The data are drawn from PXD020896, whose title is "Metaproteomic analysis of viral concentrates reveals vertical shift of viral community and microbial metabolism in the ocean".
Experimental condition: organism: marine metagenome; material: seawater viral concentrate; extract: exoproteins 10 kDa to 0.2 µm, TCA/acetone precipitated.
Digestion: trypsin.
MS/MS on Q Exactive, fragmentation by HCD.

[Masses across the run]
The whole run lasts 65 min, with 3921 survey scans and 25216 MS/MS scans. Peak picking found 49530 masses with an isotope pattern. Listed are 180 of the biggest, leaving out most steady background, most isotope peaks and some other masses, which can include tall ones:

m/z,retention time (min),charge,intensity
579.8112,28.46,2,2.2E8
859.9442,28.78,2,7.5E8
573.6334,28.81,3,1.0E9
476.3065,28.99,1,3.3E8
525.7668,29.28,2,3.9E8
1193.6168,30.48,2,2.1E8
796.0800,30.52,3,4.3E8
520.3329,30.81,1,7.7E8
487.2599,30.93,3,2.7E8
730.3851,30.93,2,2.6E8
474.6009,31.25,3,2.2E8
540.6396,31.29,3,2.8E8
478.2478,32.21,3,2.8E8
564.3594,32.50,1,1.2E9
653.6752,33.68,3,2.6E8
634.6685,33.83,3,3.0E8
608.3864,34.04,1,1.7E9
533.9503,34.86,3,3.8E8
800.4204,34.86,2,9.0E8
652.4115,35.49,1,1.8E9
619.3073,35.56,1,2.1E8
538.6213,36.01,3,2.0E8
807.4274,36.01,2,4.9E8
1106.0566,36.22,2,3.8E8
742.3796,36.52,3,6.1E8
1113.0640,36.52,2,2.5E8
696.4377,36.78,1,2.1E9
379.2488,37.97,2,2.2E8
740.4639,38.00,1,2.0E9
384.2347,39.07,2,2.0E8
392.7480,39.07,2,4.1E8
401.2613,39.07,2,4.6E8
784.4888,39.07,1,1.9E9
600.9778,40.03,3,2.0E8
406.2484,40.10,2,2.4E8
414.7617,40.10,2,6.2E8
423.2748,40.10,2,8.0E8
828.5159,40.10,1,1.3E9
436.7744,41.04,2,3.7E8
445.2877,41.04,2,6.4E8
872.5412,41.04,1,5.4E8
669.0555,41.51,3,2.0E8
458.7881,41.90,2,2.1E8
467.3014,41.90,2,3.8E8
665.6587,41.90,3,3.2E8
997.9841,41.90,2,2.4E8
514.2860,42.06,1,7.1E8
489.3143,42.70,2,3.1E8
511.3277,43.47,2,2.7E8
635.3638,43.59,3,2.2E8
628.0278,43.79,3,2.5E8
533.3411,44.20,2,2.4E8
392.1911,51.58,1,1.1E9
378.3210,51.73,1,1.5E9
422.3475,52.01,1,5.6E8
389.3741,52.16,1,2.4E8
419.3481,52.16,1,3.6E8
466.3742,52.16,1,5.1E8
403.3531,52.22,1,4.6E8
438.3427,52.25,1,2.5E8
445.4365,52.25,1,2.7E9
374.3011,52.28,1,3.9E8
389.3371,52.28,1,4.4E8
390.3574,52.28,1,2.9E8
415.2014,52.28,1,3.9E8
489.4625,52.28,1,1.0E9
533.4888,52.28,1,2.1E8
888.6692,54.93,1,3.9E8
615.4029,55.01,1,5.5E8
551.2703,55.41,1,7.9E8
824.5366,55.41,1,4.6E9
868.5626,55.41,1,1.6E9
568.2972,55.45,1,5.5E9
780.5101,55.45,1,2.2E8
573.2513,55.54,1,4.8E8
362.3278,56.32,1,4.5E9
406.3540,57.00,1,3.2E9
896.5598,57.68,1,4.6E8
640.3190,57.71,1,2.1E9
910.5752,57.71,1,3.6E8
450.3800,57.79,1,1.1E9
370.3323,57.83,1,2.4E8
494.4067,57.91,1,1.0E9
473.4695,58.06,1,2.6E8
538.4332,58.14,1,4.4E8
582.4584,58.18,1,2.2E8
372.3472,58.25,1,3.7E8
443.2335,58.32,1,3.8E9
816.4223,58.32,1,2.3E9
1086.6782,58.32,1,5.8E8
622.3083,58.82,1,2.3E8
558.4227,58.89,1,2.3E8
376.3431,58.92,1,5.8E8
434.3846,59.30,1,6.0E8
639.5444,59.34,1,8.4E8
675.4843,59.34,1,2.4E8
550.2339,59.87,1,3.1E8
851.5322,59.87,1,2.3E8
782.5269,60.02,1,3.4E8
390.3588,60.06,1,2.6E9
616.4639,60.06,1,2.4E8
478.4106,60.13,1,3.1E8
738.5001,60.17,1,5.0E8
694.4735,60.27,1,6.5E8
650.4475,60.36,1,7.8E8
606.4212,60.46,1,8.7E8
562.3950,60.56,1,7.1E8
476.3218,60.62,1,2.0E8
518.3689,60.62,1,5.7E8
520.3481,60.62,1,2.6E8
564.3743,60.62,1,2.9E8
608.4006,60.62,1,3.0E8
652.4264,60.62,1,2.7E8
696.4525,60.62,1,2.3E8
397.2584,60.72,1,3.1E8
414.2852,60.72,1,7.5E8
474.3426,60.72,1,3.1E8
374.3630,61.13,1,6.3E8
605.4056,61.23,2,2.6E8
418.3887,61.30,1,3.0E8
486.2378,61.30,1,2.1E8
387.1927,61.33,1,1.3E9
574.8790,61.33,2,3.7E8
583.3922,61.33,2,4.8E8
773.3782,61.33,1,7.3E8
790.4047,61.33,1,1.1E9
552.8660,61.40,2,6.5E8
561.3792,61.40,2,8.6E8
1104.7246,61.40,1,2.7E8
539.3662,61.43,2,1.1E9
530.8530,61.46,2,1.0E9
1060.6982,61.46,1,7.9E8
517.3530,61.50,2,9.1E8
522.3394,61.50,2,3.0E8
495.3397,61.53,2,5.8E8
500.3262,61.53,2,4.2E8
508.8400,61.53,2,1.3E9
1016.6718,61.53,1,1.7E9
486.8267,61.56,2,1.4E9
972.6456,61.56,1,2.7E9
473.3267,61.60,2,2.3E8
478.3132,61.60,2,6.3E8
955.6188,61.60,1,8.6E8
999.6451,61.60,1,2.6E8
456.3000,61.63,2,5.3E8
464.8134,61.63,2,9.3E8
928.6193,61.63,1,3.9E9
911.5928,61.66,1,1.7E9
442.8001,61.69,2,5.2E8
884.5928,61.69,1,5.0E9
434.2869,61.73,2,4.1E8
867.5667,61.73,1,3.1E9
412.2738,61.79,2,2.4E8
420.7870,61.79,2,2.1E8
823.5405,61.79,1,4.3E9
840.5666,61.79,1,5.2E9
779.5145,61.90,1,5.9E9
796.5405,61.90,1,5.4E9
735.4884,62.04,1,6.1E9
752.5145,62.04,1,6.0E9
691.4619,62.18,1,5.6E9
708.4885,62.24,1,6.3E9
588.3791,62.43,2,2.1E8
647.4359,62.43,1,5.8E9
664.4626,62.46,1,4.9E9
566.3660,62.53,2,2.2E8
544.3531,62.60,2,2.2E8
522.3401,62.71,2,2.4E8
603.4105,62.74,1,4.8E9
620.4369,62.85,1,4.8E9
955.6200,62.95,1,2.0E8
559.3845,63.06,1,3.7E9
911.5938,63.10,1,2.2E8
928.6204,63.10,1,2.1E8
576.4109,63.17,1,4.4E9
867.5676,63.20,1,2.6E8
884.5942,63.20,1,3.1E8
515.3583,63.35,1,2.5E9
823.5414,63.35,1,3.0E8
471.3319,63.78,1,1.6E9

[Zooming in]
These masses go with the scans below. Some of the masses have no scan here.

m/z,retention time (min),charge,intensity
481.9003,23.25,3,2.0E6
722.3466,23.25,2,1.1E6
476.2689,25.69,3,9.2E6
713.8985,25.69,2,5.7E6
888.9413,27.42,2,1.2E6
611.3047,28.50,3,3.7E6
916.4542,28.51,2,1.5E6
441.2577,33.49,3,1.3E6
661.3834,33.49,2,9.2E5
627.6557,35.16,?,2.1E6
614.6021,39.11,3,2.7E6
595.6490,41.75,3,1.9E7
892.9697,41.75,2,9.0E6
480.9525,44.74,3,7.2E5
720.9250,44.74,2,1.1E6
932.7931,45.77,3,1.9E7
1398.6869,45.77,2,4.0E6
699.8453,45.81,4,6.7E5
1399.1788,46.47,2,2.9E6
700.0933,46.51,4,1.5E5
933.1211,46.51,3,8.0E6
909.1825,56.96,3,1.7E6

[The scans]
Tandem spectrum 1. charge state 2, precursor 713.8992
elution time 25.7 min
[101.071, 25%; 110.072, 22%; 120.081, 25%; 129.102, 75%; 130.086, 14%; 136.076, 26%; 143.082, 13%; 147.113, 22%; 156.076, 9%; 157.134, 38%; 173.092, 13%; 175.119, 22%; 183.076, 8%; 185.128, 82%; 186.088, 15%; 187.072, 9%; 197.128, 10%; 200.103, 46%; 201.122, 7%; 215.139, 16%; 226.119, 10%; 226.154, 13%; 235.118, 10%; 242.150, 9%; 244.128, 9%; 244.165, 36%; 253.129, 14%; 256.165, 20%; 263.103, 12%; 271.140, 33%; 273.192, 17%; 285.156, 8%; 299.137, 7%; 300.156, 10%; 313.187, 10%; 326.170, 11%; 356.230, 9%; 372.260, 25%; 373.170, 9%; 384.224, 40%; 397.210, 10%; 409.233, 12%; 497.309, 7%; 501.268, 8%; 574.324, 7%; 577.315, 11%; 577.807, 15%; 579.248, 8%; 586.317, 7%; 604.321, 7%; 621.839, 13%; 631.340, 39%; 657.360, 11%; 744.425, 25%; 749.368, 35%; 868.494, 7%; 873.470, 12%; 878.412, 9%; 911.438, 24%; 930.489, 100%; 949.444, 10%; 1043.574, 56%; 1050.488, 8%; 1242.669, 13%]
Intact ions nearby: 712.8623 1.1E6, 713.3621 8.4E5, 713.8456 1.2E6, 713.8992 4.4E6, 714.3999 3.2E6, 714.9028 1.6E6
Possible peptides:
1) IAAQLGQ[+0.9840]LGSDKPK [almost certain]
Peaks accounted for: 101.071 is Q immonium, 129.102 is y_1-H2O, 130.086 is y_1-NH3, 143.082 is int AA, 147.113 is y_1, 157.134 is a_2, 185.128 is b_2, 187.072 is int GQ[+0.9840], 200.103 is int AQ, 226.154 is y_2-H2O, 242.150 is int QL, 244.128 is int DK, 244.165 is y_2, 256.165 is b_3, 271.140 is int AAQ, 300.156 is int LGQ[+0.9840], 313.187 is int AQL, 356.230 is a_4, 372.260 is y_3, 373.170 is int LGSD, 384.224 is b_4, 497.309 is b_5, 574.324 is y_5, 577.315 is y_11-H2O++, 577.807 is y_11-NH3++, 586.317 is y_11++, 621.839 is y_12++, 631.340 is y_6, 657.360 is y_13++, 744.425 is y_7, 873.470 is y_8, 930.489 is y_9, 1043.574 is y_10, 1242.669 is y_12

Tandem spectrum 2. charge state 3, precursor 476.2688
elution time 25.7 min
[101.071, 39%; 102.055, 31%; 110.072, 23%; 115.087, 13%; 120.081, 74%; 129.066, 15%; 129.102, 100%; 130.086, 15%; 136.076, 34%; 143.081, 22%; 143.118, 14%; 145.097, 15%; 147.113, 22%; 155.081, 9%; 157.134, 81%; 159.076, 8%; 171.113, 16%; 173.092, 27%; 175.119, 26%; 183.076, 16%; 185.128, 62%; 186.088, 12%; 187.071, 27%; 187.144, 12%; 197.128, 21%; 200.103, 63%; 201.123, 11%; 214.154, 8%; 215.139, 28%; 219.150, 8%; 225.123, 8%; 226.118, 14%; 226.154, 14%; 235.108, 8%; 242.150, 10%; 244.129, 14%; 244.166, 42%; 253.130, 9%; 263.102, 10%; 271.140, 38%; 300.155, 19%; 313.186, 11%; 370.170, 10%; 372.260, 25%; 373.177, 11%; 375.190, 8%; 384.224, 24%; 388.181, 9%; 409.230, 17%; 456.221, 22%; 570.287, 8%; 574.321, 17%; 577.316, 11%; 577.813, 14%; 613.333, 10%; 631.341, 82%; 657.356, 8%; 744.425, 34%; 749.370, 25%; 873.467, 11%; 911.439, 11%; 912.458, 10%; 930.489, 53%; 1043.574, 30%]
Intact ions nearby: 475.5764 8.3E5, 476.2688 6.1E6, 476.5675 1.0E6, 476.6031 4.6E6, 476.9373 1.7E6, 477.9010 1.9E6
The same neutral mass as scan 1, in a different charge state and at about the same time. Recurring here: that scan's y_3, y_5, y_6, y_7, y_8, y_9, y_10 and y_13++.
Possible peptides:
1) IAAQLGQ[+0.9840]LGSDKPK [almost certain]
Peaks accounted for: 101.071 is Q immonium, 129.102 is y_1-H2O, 130.086 is y_1-NH3, 147.113 is y_1, 157.134 is a_2, 185.128 is b_2, 226.154 is y_2-H2O, 244.166 is y_2, 271.140 is int AAQ, 300.155 is int LGQ[+0.9840], 313.186 is int AQL, 372.260 is y_3, 384.224 is b_4, 388.181 is int GSDK, 574.321 is y_5, 577.316 is y_11-H2O++, 577.813 is y_11-H2O++ 13C, 613.333 is y_6-H2O, 631.341 is y_6, 657.356 is y_13++, 744.425 is y_7, 873.467 is y_8, 930.489 is y_9, 1043.574 is y_10

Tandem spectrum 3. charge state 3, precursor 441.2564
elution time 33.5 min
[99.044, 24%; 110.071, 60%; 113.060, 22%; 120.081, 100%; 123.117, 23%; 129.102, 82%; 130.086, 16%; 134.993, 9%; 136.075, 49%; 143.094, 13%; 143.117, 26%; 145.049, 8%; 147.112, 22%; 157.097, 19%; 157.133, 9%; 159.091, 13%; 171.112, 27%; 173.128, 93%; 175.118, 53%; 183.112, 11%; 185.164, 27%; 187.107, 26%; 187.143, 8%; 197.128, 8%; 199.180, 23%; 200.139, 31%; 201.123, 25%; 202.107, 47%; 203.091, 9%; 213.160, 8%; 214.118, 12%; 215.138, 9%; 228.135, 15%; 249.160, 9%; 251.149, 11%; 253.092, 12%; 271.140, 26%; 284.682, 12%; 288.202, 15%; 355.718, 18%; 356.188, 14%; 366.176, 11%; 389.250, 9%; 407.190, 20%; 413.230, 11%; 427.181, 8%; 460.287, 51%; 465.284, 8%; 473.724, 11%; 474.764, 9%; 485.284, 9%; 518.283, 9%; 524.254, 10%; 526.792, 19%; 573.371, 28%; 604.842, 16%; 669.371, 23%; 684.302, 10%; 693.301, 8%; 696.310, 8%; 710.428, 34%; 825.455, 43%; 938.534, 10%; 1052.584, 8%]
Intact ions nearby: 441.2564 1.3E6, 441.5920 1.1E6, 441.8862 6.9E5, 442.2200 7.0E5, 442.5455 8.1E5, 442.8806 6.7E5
Possible peptides:
1) LGVNIDHIATLR [almost certain]
Peaks accounted for: 110.071 is H immonium, 143.117 is a_2, 171.112 is b_2, 175.118 is y_1, 271.140 is int GVN, 288.202 is y_2, 355.718 is y_6++, 366.176 is int IDH, 389.250 is y_3, 413.230 is y_7++, 460.287 is y_4, 518.283 is y_9-NH3++, 526.792 is y_9++, 573.371 is y_5, 604.842 is y_11++, 710.428 is y_6, 825.455 is y_7, 938.534 is y_8, 1052.584 is y_9

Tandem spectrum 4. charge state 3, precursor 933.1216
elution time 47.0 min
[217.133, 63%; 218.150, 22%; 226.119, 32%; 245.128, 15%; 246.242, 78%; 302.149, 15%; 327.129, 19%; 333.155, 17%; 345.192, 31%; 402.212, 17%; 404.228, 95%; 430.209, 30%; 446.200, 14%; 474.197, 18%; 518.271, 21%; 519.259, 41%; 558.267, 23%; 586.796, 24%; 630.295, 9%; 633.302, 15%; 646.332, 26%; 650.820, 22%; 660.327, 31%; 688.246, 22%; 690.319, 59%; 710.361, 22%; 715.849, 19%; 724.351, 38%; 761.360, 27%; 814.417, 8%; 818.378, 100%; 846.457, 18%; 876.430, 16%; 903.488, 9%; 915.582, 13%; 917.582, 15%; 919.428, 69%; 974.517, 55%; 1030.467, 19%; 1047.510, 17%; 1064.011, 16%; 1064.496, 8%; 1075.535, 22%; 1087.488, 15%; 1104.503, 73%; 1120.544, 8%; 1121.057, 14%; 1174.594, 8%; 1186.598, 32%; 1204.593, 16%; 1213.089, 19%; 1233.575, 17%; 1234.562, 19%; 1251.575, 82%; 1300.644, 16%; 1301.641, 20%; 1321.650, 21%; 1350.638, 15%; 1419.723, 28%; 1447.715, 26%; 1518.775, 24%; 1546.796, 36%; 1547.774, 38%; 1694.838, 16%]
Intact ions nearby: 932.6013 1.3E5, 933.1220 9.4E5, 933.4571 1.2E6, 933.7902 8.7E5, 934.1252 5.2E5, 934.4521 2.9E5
Possible peptides:
1) AGPFGQLFRPDNFVFGQTGAGN[+0.9840]NWAK [about even]
2) AGPFGQLFRPDNFVFGQTGAGNN[+0.9840]WAK [about even]
Same sequence; the site is what is uncertain.
Peaks accounted for, assuming the first: 217.133 is int PF-CO, 218.150 is y_2, 226.119 is b_3, 245.128 is int PF, 302.149 is int GPF, 327.129 is int PDN, 333.155 is int FGQ, 402.212 is a_5, 404.228 is y_3, 430.209 is b_5, 474.197 is int PDNF, 518.271 is y_4, 558.267 is b_6, 633.302 is y_5, 650.820 is b_12++, 690.319 is y_6, 715.849 is b_13-NH3++, 724.351 is b_13++, 761.360 is y_7, 818.378 is y_8, 919.428 is y_9, 974.517 is b_9, 1030.467 is y_10-NH3, 1064.011 is y_19++, 1087.488 is y_11-NH3, 1104.503 is y_11, 1120.544 is y_20++, 1186.598 is b_11, 1213.089 is y_22++, 1233.575 is y_12-H2O, 1234.562 is y_12-NH3, 1251.575 is y_12, 1300.644 is b_12, 1301.641 is b_12 13C, 1350.638 is y_13, 1419.723 is a_13, 1447.715 is b_13, 1518.775 is a_14, 1546.796 is b_14

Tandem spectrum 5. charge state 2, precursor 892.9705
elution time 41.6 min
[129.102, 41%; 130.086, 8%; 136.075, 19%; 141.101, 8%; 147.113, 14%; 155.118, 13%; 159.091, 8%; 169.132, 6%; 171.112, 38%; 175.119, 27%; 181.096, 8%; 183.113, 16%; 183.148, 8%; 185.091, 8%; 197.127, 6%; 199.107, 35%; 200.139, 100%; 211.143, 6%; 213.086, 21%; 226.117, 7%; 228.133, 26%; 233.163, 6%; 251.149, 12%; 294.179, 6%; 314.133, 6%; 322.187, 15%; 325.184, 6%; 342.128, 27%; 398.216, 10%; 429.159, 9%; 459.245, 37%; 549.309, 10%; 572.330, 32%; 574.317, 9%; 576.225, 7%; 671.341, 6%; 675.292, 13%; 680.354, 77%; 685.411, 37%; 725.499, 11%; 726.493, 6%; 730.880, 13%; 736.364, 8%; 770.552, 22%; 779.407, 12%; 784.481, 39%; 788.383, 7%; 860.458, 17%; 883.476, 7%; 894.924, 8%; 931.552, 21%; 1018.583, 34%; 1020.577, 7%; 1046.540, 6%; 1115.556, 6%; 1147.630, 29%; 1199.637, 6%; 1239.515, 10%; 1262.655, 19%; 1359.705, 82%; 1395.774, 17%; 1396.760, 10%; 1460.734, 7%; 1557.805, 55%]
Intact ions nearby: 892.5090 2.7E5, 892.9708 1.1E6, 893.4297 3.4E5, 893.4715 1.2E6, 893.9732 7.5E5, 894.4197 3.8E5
Possible peptides:
1) NIPTPDESFVIIHFR [almost certain]
Peaks accounted for: 171.112 is int PT-CO, 175.119 is y_1, 181.096 is int PT-H2O, 183.148 is int IP-CO, 185.091 is int PD-CO, 199.107 is int PT, 200.139 is a_2, 211.143 is int IP, 213.086 is int PD, 228.133 is b_2, 251.149 is int IH, 314.133 is int TPD, 322.187 is y_2, 325.184 is b_3, 342.128 is int PDE, 398.216 is int IHF, 429.159 is int PDES, 459.245 is y_3, 572.330 is y_4, 574.317 is y_9++, 680.354 is y_11++, 685.411 is y_5, 730.880 is y_12++, 779.407 is y_13++, 784.481 is y_6, 931.552 is y_7, 1018.583 is y_8, 1147.630 is y_9, 1262.655 is y_10, 1359.705 is y_11, 1557.805 is y_13

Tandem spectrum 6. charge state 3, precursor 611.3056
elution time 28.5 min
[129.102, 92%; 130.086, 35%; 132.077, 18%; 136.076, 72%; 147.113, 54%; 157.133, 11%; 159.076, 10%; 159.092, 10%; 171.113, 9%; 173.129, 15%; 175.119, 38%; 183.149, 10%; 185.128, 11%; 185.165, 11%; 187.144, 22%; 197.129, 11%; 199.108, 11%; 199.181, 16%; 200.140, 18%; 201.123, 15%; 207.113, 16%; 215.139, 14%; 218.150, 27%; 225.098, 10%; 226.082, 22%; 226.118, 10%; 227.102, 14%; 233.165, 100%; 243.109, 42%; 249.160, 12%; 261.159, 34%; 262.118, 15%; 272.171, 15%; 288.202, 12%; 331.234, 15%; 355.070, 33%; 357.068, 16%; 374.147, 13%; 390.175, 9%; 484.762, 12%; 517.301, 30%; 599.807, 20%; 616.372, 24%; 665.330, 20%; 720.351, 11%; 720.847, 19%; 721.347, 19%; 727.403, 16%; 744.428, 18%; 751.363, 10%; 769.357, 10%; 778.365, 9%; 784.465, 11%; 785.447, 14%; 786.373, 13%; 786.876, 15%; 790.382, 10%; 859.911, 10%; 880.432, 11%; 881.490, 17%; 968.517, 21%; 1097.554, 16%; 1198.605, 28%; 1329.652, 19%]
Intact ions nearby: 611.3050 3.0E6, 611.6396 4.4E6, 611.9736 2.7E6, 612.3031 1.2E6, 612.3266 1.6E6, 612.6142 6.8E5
Possible peptides:
1) IFNQMTESHQVGELAK [almost certain]
Peaks accounted for: 129.102 is y_1-H2O, 130.086 is y_1-NH3, 147.113 is y_1, 157.133 is int LA-CO, 185.128 is int LA, 200.140 is y_2-H2O, 201.123 is y_2-NH3, 218.150 is y_2, 225.098 is int SH, 233.165 is a_2, 243.109 is int NQ, 261.159 is b_2, 262.118 is int FN, 331.234 is y_3, 374.147 is int NQM, 390.175 is int FNQ, 484.762 is y_9++, 517.301 is y_5, 599.807 is y_11++, 616.372 is y_6, 665.330 is y_12++, 720.351 is y_13-H2O++, 720.847 is y_13-NH3++, 721.347 is y_13-NH3++ 13C, 727.403 is y_7-NH3, 744.428 is y_7, 786.373 is y_14++, 786.876 is y_14++ 13C, 859.911 is y_15++, 881.490 is y_8, 968.517 is y_9, 1097.554 is y_10, 1198.605 is y_11, 1329.652 is y_12

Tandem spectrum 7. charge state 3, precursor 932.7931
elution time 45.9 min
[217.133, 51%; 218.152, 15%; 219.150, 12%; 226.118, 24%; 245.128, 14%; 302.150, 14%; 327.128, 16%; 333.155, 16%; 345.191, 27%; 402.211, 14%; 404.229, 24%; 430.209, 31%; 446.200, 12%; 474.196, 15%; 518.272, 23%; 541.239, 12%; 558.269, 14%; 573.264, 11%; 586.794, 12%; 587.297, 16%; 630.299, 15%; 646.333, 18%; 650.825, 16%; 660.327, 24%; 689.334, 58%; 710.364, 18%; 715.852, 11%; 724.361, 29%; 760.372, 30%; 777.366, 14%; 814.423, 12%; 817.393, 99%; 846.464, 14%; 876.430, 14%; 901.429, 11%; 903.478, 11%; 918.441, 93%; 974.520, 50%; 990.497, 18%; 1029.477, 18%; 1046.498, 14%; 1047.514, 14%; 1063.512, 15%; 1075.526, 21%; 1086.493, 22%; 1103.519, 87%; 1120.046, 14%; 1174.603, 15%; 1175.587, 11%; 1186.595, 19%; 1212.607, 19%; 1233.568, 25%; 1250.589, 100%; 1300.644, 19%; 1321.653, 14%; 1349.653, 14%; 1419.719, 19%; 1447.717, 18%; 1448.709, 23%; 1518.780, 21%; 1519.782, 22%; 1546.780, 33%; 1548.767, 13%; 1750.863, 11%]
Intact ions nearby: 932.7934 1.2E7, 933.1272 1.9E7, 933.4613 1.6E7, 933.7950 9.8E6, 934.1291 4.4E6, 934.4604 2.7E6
Possible peptides:
1) AGPFGQLFRPDNFVFGQTGAGNNWAK [almost certain]
Peaks accounted for: 217.133 is int PF-CO, 218.152 is y_2, 226.118 is b_3, 245.128 is int PF, 302.150 is int GPF, 327.128 is int PDN, 333.155 is int FGQ, 402.211 is a_5, 404.229 is y_3, 430.209 is b_5, 474.196 is int PDNF, 518.272 is y_4, 541.239 is b_6-NH3, 558.269 is b_6, 573.264 is int PDNFV, 650.825 is b_12++, 689.334 is y_6, 715.852 is b_13-NH3++, 724.361 is b_13++, 760.372 is y_7, 817.393 is y_8, 918.441 is y_9, 974.520 is b_9, 990.497 is b_18++, 1029.477 is y_10-NH3, 1046.498 is y_10, 1063.512 is y_19++, 1086.493 is y_11-NH3, 1103.519 is y_11, 1120.046 is y_20++, 1186.595 is b_11, 1212.607 is y_22++, 1233.568 is y_12-NH3, 1250.589 is y_12, 1300.644 is b_12, 1349.653 is y_13, 1419.719 is a_13, 1447.717 is b_13, 1448.709 is b_13 13C, 1518.780 is a_14, 1519.782 is a_14 13C, 1546.780 is b_14, 1750.863 is b_16

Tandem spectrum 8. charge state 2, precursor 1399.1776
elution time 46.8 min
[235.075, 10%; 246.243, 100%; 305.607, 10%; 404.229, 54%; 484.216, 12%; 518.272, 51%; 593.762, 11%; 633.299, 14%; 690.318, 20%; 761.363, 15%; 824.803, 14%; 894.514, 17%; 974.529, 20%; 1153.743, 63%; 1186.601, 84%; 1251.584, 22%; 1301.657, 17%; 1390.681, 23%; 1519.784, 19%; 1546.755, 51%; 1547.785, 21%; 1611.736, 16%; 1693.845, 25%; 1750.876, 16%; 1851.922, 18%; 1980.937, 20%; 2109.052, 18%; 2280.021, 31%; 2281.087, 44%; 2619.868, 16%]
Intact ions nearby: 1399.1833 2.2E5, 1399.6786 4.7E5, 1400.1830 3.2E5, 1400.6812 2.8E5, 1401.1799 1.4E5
Against scan 7, this peptide measures about 0.98 Da heavier. Recurring here: scan 7's b_9, b_11, b_14, b_16, y_3 and y_4. Moved by the same mass: scan 7's y_6 to 690.318, y_7 to 761.363, y_12 to 1251.584.
Possible peptides:
1) AGPFGQLFRPDNFVFGQTGAGN[+0.9840]NWAK [more likely than not]
2) AGPFGQLFRPDNFVFGQTGAGNN[+0.9840]WAK [less likely]
Same sequence; the site is what is uncertain.
Peaks accounted for, assuming the first: 404.229 is y_3, 518.272 is y_4, 633.299 is y_5, 690.318 is y_6, 761.363 is y_7, 974.529 is b_9, 1186.601 is b_11, 1251.584 is y_12, 1390.681 is parent-NH3++, 1546.755 is b_14, 1611.736 is y_15, 1693.845 is b_15, 1750.876 is b_16

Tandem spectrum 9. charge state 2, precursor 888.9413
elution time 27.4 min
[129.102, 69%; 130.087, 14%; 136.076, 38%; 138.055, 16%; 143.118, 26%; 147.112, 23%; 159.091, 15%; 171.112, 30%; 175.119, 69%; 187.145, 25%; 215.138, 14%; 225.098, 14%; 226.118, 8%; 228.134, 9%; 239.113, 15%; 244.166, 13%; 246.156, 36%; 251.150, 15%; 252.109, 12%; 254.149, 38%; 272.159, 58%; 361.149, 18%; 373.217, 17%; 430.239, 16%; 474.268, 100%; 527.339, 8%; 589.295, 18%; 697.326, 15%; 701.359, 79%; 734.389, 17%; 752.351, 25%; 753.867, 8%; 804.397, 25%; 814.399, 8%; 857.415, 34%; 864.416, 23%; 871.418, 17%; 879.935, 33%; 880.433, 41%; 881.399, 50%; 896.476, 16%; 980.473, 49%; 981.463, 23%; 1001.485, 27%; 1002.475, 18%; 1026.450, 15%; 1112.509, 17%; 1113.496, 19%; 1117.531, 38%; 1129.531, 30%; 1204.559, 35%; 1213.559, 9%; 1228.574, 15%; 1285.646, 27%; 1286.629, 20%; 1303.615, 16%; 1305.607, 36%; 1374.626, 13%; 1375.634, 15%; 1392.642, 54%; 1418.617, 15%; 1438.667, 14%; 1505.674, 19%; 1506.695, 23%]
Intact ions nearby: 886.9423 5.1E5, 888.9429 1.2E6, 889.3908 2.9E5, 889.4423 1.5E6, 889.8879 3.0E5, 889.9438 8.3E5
Possible peptides:
1) GITISTSHVEYDTPTR [almost certain]
Peaks accounted for: 136.076 is Y immonium, 143.118 is a_2, 171.112 is b_2, 175.119 is y_1, 187.145 is int IT-CO, 215.138 is int IT, 225.098 is int SH, 244.166 is a_3, 254.149 is b_3-H2O, 272.159 is b_3, 373.217 is y_3, 474.268 is y_4, 589.295 is y_5, 752.351 is y_6, 879.935 is parent-H2O++, 880.433 is parent-NH3++, 881.399 is y_7, 896.476 is b_9, 980.473 is y_8, 1117.531 is y_9, 1204.559 is y_10, 1303.615 is b_12, 1305.607 is y_11, 1374.626 is y_12-H2O, 1375.634 is y_12-H2O 13C, 1392.642 is y_12

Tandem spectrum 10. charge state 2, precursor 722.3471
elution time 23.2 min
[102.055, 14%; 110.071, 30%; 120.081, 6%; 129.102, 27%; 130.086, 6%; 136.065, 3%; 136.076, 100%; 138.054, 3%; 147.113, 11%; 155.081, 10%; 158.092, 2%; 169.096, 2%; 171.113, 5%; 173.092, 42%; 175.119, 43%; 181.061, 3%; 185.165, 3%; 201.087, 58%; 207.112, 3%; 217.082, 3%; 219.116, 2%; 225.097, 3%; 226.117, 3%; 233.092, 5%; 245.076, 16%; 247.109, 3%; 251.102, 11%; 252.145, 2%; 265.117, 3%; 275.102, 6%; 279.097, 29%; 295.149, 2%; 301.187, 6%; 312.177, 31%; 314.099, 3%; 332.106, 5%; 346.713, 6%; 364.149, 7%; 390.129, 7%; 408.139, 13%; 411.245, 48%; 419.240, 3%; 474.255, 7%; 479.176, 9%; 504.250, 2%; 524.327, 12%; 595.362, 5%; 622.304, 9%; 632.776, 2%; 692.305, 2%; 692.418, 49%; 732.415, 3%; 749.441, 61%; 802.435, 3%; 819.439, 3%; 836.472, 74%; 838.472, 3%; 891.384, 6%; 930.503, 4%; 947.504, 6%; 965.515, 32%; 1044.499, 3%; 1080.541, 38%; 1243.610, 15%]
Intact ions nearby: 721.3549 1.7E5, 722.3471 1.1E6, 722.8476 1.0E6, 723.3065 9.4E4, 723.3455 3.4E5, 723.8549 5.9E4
Possible peptides:
1) AEYDESGPAIVHR [almost certain]
Peaks accounted for: 102.055 is E immonium, 110.071 is H immonium, 136.076 is Y immonium, 155.081 is int GP, 158.092 is y_1-NH3, 169.096 is int PA, 173.092 is a_2, 175.119 is y_1, 201.087 is b_2, 217.082 is int ES, 226.117 is int GPA, 245.076 is int DE, 251.102 is int YD-CO, 279.097 is int YD, 295.149 is y_2-NH3, 312.177 is y_2, 314.099 is int DES-H2O, 332.106 is int DES, 346.713 is y_6++, 364.149 is b_3, 390.129 is int EYD-H2O, 408.139 is int EYD, 411.245 is y_3, 474.255 is y_9-H2O++, 479.176 is b_4, 524.327 is y_4, 595.362 is y_5, 622.304 is y_11++, 692.418 is y_6, 732.415 is y_7-NH3, 749.441 is y_7, 819.439 is y_8-NH3, 836.472 is y_8, 947.504 is y_9-H2O, 965.515 is y_9, 1080.541 is y_10, 1243.610 is y_11

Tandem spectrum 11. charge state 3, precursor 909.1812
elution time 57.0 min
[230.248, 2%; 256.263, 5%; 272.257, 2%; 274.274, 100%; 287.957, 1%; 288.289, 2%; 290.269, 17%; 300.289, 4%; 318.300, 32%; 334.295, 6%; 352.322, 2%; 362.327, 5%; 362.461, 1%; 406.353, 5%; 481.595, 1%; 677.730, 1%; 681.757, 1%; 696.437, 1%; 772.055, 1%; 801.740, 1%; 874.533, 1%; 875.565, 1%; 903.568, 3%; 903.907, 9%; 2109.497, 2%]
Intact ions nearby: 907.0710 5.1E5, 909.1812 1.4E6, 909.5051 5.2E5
Possible peptides: not identified

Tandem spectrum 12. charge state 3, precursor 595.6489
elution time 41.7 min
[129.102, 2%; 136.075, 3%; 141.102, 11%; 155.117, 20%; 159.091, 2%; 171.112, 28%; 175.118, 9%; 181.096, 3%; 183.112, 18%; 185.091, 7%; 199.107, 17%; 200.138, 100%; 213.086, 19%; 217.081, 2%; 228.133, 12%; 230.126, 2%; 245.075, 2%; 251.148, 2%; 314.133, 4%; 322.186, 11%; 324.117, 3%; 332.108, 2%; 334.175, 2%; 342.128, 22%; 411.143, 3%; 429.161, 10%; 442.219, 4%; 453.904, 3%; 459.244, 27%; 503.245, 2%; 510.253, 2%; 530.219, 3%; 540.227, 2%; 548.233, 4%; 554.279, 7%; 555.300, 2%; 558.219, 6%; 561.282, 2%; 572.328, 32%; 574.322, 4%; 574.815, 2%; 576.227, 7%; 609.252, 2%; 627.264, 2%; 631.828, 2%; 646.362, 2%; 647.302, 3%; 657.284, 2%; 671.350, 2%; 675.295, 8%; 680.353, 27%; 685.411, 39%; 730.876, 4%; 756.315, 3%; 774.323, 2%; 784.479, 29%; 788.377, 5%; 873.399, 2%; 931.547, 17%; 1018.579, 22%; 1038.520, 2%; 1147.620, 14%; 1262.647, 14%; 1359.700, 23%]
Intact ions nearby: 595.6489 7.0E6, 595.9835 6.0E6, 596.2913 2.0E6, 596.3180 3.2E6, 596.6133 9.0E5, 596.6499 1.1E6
The same neutral mass as scan 5, at another charge and at about the same time. Recurring here: that scan's y_6, y_7, y_8, y_9, y_10, y_11, y_11++ and y_12++.
Possible peptides:
1) NIPTPDESFVIIHFR [almost certain]
Peaks accounted for: 171.112 is int PT-CO, 175.118 is y_1, 181.096 is int PT-H2O, 185.091 is int PD-CO, 199.107 is int PT, 200.138 is a_2, 213.086 is int PD, 217.081 is int ES, 228.133 is b_2, 230.126 is y_3++, 245.075 is int DE, 251.148 is int IH, 314.133 is int TPD, 322.186 is y_2, 324.117 is int PDE-H2O, 332.108 is int DES, 334.175 is int SFV, 342.128 is int PDE, 429.161 is int PDES, 442.219 is y_3-NH3, 459.244 is y_3, 540.227 is int PTPDE, 555.300 is y_4-NH3, 572.328 is y_4, 576.227 is int PDESF, 627.264 is int PTPDES, 631.828 is y_10++, 671.350 is y_11-H2O++, 675.295 is int PDESFV, 680.353 is y_11++, 685.411 is y_5, 730.876 is y_12++, 784.479 is y_6, 931.547 is y_7, 1018.579 is y_8, 1147.620 is y_9, 1262.647 is y_10, 1359.700 is y_11

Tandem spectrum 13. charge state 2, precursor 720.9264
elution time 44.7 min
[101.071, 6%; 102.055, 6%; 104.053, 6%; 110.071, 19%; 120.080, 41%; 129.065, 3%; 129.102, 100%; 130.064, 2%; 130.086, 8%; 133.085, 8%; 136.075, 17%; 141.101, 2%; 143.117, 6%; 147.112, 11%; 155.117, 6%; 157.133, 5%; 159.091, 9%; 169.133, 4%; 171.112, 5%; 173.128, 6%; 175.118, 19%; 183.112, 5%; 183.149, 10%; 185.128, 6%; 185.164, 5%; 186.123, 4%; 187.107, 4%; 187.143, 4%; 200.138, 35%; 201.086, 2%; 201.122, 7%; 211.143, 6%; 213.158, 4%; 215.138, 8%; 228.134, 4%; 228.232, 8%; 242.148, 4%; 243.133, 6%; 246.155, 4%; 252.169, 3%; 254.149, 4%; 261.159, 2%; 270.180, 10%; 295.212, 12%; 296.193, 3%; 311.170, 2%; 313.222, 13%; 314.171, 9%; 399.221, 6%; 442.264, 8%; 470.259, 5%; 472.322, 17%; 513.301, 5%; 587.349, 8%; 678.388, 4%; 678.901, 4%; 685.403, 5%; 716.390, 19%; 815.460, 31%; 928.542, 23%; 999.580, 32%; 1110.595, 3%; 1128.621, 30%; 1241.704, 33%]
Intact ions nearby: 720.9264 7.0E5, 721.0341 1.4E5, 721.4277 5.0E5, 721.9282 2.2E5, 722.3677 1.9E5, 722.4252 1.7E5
Possible peptides:
1) AKLEALVEDLIAR [almost certain]
Peaks accounted for: 102.055 is E immonium, 157.133 is int AL-CO, 175.118 is y_1, 183.112 is b_2-NH3, 185.128 is int AL, 185.164 is int LV-CO, 200.138 is b_2, 201.086 is int EA, 213.158 is int LV, 215.138 is int LE-CO, 243.133 is int LE, 246.155 is y_2, 295.212 is b_3-H2O, 296.193 is b_3-NH3, 313.222 is b_3, 314.171 is int LEA, 442.264 is b_4, 472.322 is y_4, 513.301 is b_5, 587.349 is y_5, 685.403 is y_12++, 716.390 is y_6, 815.460 is y_7, 928.542 is y_8, 999.580 is y_9, 1128.621 is y_10, 1241.704 is y_11

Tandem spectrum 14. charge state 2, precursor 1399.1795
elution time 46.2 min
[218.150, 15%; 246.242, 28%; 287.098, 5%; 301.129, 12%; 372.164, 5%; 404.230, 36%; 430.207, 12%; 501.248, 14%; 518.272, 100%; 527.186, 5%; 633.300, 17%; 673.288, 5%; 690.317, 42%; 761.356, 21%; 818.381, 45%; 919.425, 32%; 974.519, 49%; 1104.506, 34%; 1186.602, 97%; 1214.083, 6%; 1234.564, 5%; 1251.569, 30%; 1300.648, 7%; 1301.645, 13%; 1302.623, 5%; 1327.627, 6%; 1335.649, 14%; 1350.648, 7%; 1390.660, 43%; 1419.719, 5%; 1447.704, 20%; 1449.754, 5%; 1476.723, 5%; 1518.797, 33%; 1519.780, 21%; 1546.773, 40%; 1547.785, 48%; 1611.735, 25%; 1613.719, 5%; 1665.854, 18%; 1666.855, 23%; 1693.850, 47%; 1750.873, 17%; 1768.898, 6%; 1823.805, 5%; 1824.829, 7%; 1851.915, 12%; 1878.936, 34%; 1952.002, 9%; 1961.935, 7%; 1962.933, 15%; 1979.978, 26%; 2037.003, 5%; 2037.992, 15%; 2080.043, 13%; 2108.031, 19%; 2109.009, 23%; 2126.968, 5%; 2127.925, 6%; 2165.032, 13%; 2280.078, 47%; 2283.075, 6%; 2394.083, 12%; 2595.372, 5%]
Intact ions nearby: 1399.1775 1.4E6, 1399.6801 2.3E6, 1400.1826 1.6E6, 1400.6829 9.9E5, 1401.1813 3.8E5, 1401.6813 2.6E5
Relative to scan 7, this peptide measures about 0.99 Da heavier. Recurring here: that scan's b_11, b_12, b_13, b_14, b_16, y_2, y_3 and y_4. Moved by the same mass: that scan's y_6 to 690.317, y_7 to 761.356, y_8 to 818.381, y_9 to 919.425, y_11 to 1104.506.
Possible peptides:
1) AGPFGQLFRPDNFVFGQTGAGN[+0.9840]NWAK [almost certain]
Peaks accounted for: 218.150 is y_2, 287.098 is int GN[+0.9840]N, 301.129 is int NW, 372.164 is int NWA, 404.230 is y_3, 430.207 is b_5, 501.248 is y_4-NH3, 518.272 is y_4, 633.300 is y_5, 673.288 is y_6-NH3, 690.317 is y_6, 761.356 is y_7, 818.381 is y_8, 919.425 is y_9, 974.519 is b_9, 1104.506 is y_11, 1186.602 is b_11, 1234.564 is y_12-NH3, 1251.569 is y_12, 1300.648 is b_12, 1350.648 is y_13, 1390.660 is parent-NH3++, 1419.719 is a_13, 1447.704 is b_13, 1546.773 is b_14, 1547.785 is b_14 13C, 1611.735 is y_15, 1665.854 is a_15, 1666.855 is a_15 13C, 1693.850 is b_15, 1750.873 is b_16, 1823.805 is y_17, 1878.936 is b_17, 1961.935 is b_18-H2O, 1962.933 is b_18-NH3, 1979.978 is b_18, 2037.003 is b_19, 2080.043 is a_20, 2108.031 is b_20, 2109.009 is y_19-H2O, 2126.968 is y_19, 2165.032 is b_21, 2280.078 is b_22, 2394.083 is b_23

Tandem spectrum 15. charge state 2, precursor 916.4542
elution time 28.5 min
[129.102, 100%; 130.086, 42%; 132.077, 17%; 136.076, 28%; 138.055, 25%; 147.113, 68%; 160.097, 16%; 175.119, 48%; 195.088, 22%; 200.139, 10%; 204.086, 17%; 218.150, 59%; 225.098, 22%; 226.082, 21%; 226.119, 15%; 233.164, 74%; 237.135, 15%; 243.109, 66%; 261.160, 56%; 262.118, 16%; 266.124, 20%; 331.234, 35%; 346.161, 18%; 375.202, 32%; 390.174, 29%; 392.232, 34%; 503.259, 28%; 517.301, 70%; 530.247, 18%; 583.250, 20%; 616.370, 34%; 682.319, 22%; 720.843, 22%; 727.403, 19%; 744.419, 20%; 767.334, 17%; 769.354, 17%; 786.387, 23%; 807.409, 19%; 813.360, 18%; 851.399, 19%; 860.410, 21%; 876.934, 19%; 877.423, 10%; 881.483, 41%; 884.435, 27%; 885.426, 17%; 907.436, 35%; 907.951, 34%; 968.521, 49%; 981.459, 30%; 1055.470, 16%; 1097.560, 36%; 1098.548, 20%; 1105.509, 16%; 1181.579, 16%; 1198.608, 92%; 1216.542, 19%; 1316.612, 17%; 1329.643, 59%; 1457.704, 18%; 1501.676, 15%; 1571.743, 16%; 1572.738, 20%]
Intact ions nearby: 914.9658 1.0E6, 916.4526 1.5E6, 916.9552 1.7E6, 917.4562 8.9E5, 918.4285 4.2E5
The same neutral mass as scan 6, in a different charge state and at about the same time. Shared peaks include that scan's y_5, y_6, y_7, y_8, y_9, y_10, y_11 and y_12.
Possible peptides:
1) IFNQMTESHQVGELAK [almost certain]
Peaks accounted for: 129.102 is y_1-H2O, 130.086 is y_1-NH3, 147.113 is y_1, 200.139 is y_2-H2O, 218.150 is y_2, 225.098 is int SH, 233.164 is a_2, 243.109 is int NQ, 261.160 is b_2, 262.118 is int FN, 266.124 is int HQ, 331.234 is y_3, 375.202 is b_3, 503.259 is b_4, 517.301 is y_5, 616.370 is y_6, 720.843 is y_13-NH3++, 727.403 is y_7-NH3, 744.419 is y_7, 851.399 is y_15-NH3++, 881.483 is y_8, 968.521 is y_9, 1097.560 is y_10, 1181.579 is y_11-NH3, 1198.608 is y_11, 1216.542 is b_10, 1329.643 is y_12, 1457.704 is y_13, 1501.676 is b_13, 1571.743 is y_14, 1572.738 is y_14 13C

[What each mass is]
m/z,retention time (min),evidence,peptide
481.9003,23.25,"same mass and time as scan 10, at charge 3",AEYDESGPAIVHR
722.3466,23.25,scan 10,AEYDESGPAIVHR
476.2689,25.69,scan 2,IAAQLGQ[+0.9840]LGSDKPK
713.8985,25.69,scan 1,IAAQLGQ[+0.9840]LGSDKPK
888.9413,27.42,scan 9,GITISTSHVEYDTPTR
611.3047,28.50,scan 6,IFNQMTESHQVGELAK
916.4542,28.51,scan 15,IFNQMTESHQVGELAK
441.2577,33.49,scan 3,LGVNIDHIATLR
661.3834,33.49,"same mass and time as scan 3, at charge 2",LGVNIDHIATLR
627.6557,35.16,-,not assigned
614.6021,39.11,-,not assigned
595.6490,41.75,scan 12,NIPTPDESFVIIHFR
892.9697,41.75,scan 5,NIPTPDESFVIIHFR
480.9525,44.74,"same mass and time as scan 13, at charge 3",AKLEALVEDLIAR
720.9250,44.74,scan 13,AKLEALVEDLIAR
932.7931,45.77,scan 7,AGPFGQLFRPDNFVFGQTGAGNNWAK
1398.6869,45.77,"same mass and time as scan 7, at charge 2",AGPFGQLFRPDNFVFGQTGAGNNWAK
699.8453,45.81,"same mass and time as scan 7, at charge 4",AGPFGQLFRPDNFVFGQTGAGNNWAK
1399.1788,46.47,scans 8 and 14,AGPFGQLFRPDNFVFGQTGAGN[+0.9840]NWAK
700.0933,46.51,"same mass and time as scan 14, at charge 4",AGPFGQLFRPDNFVFGQTGAGN[+0.9840]NWAK
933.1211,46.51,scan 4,AGPFGQLFRPDNFVFGQTGAGN[+0.9840]NWAK (site uncertain)
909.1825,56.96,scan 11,not assigned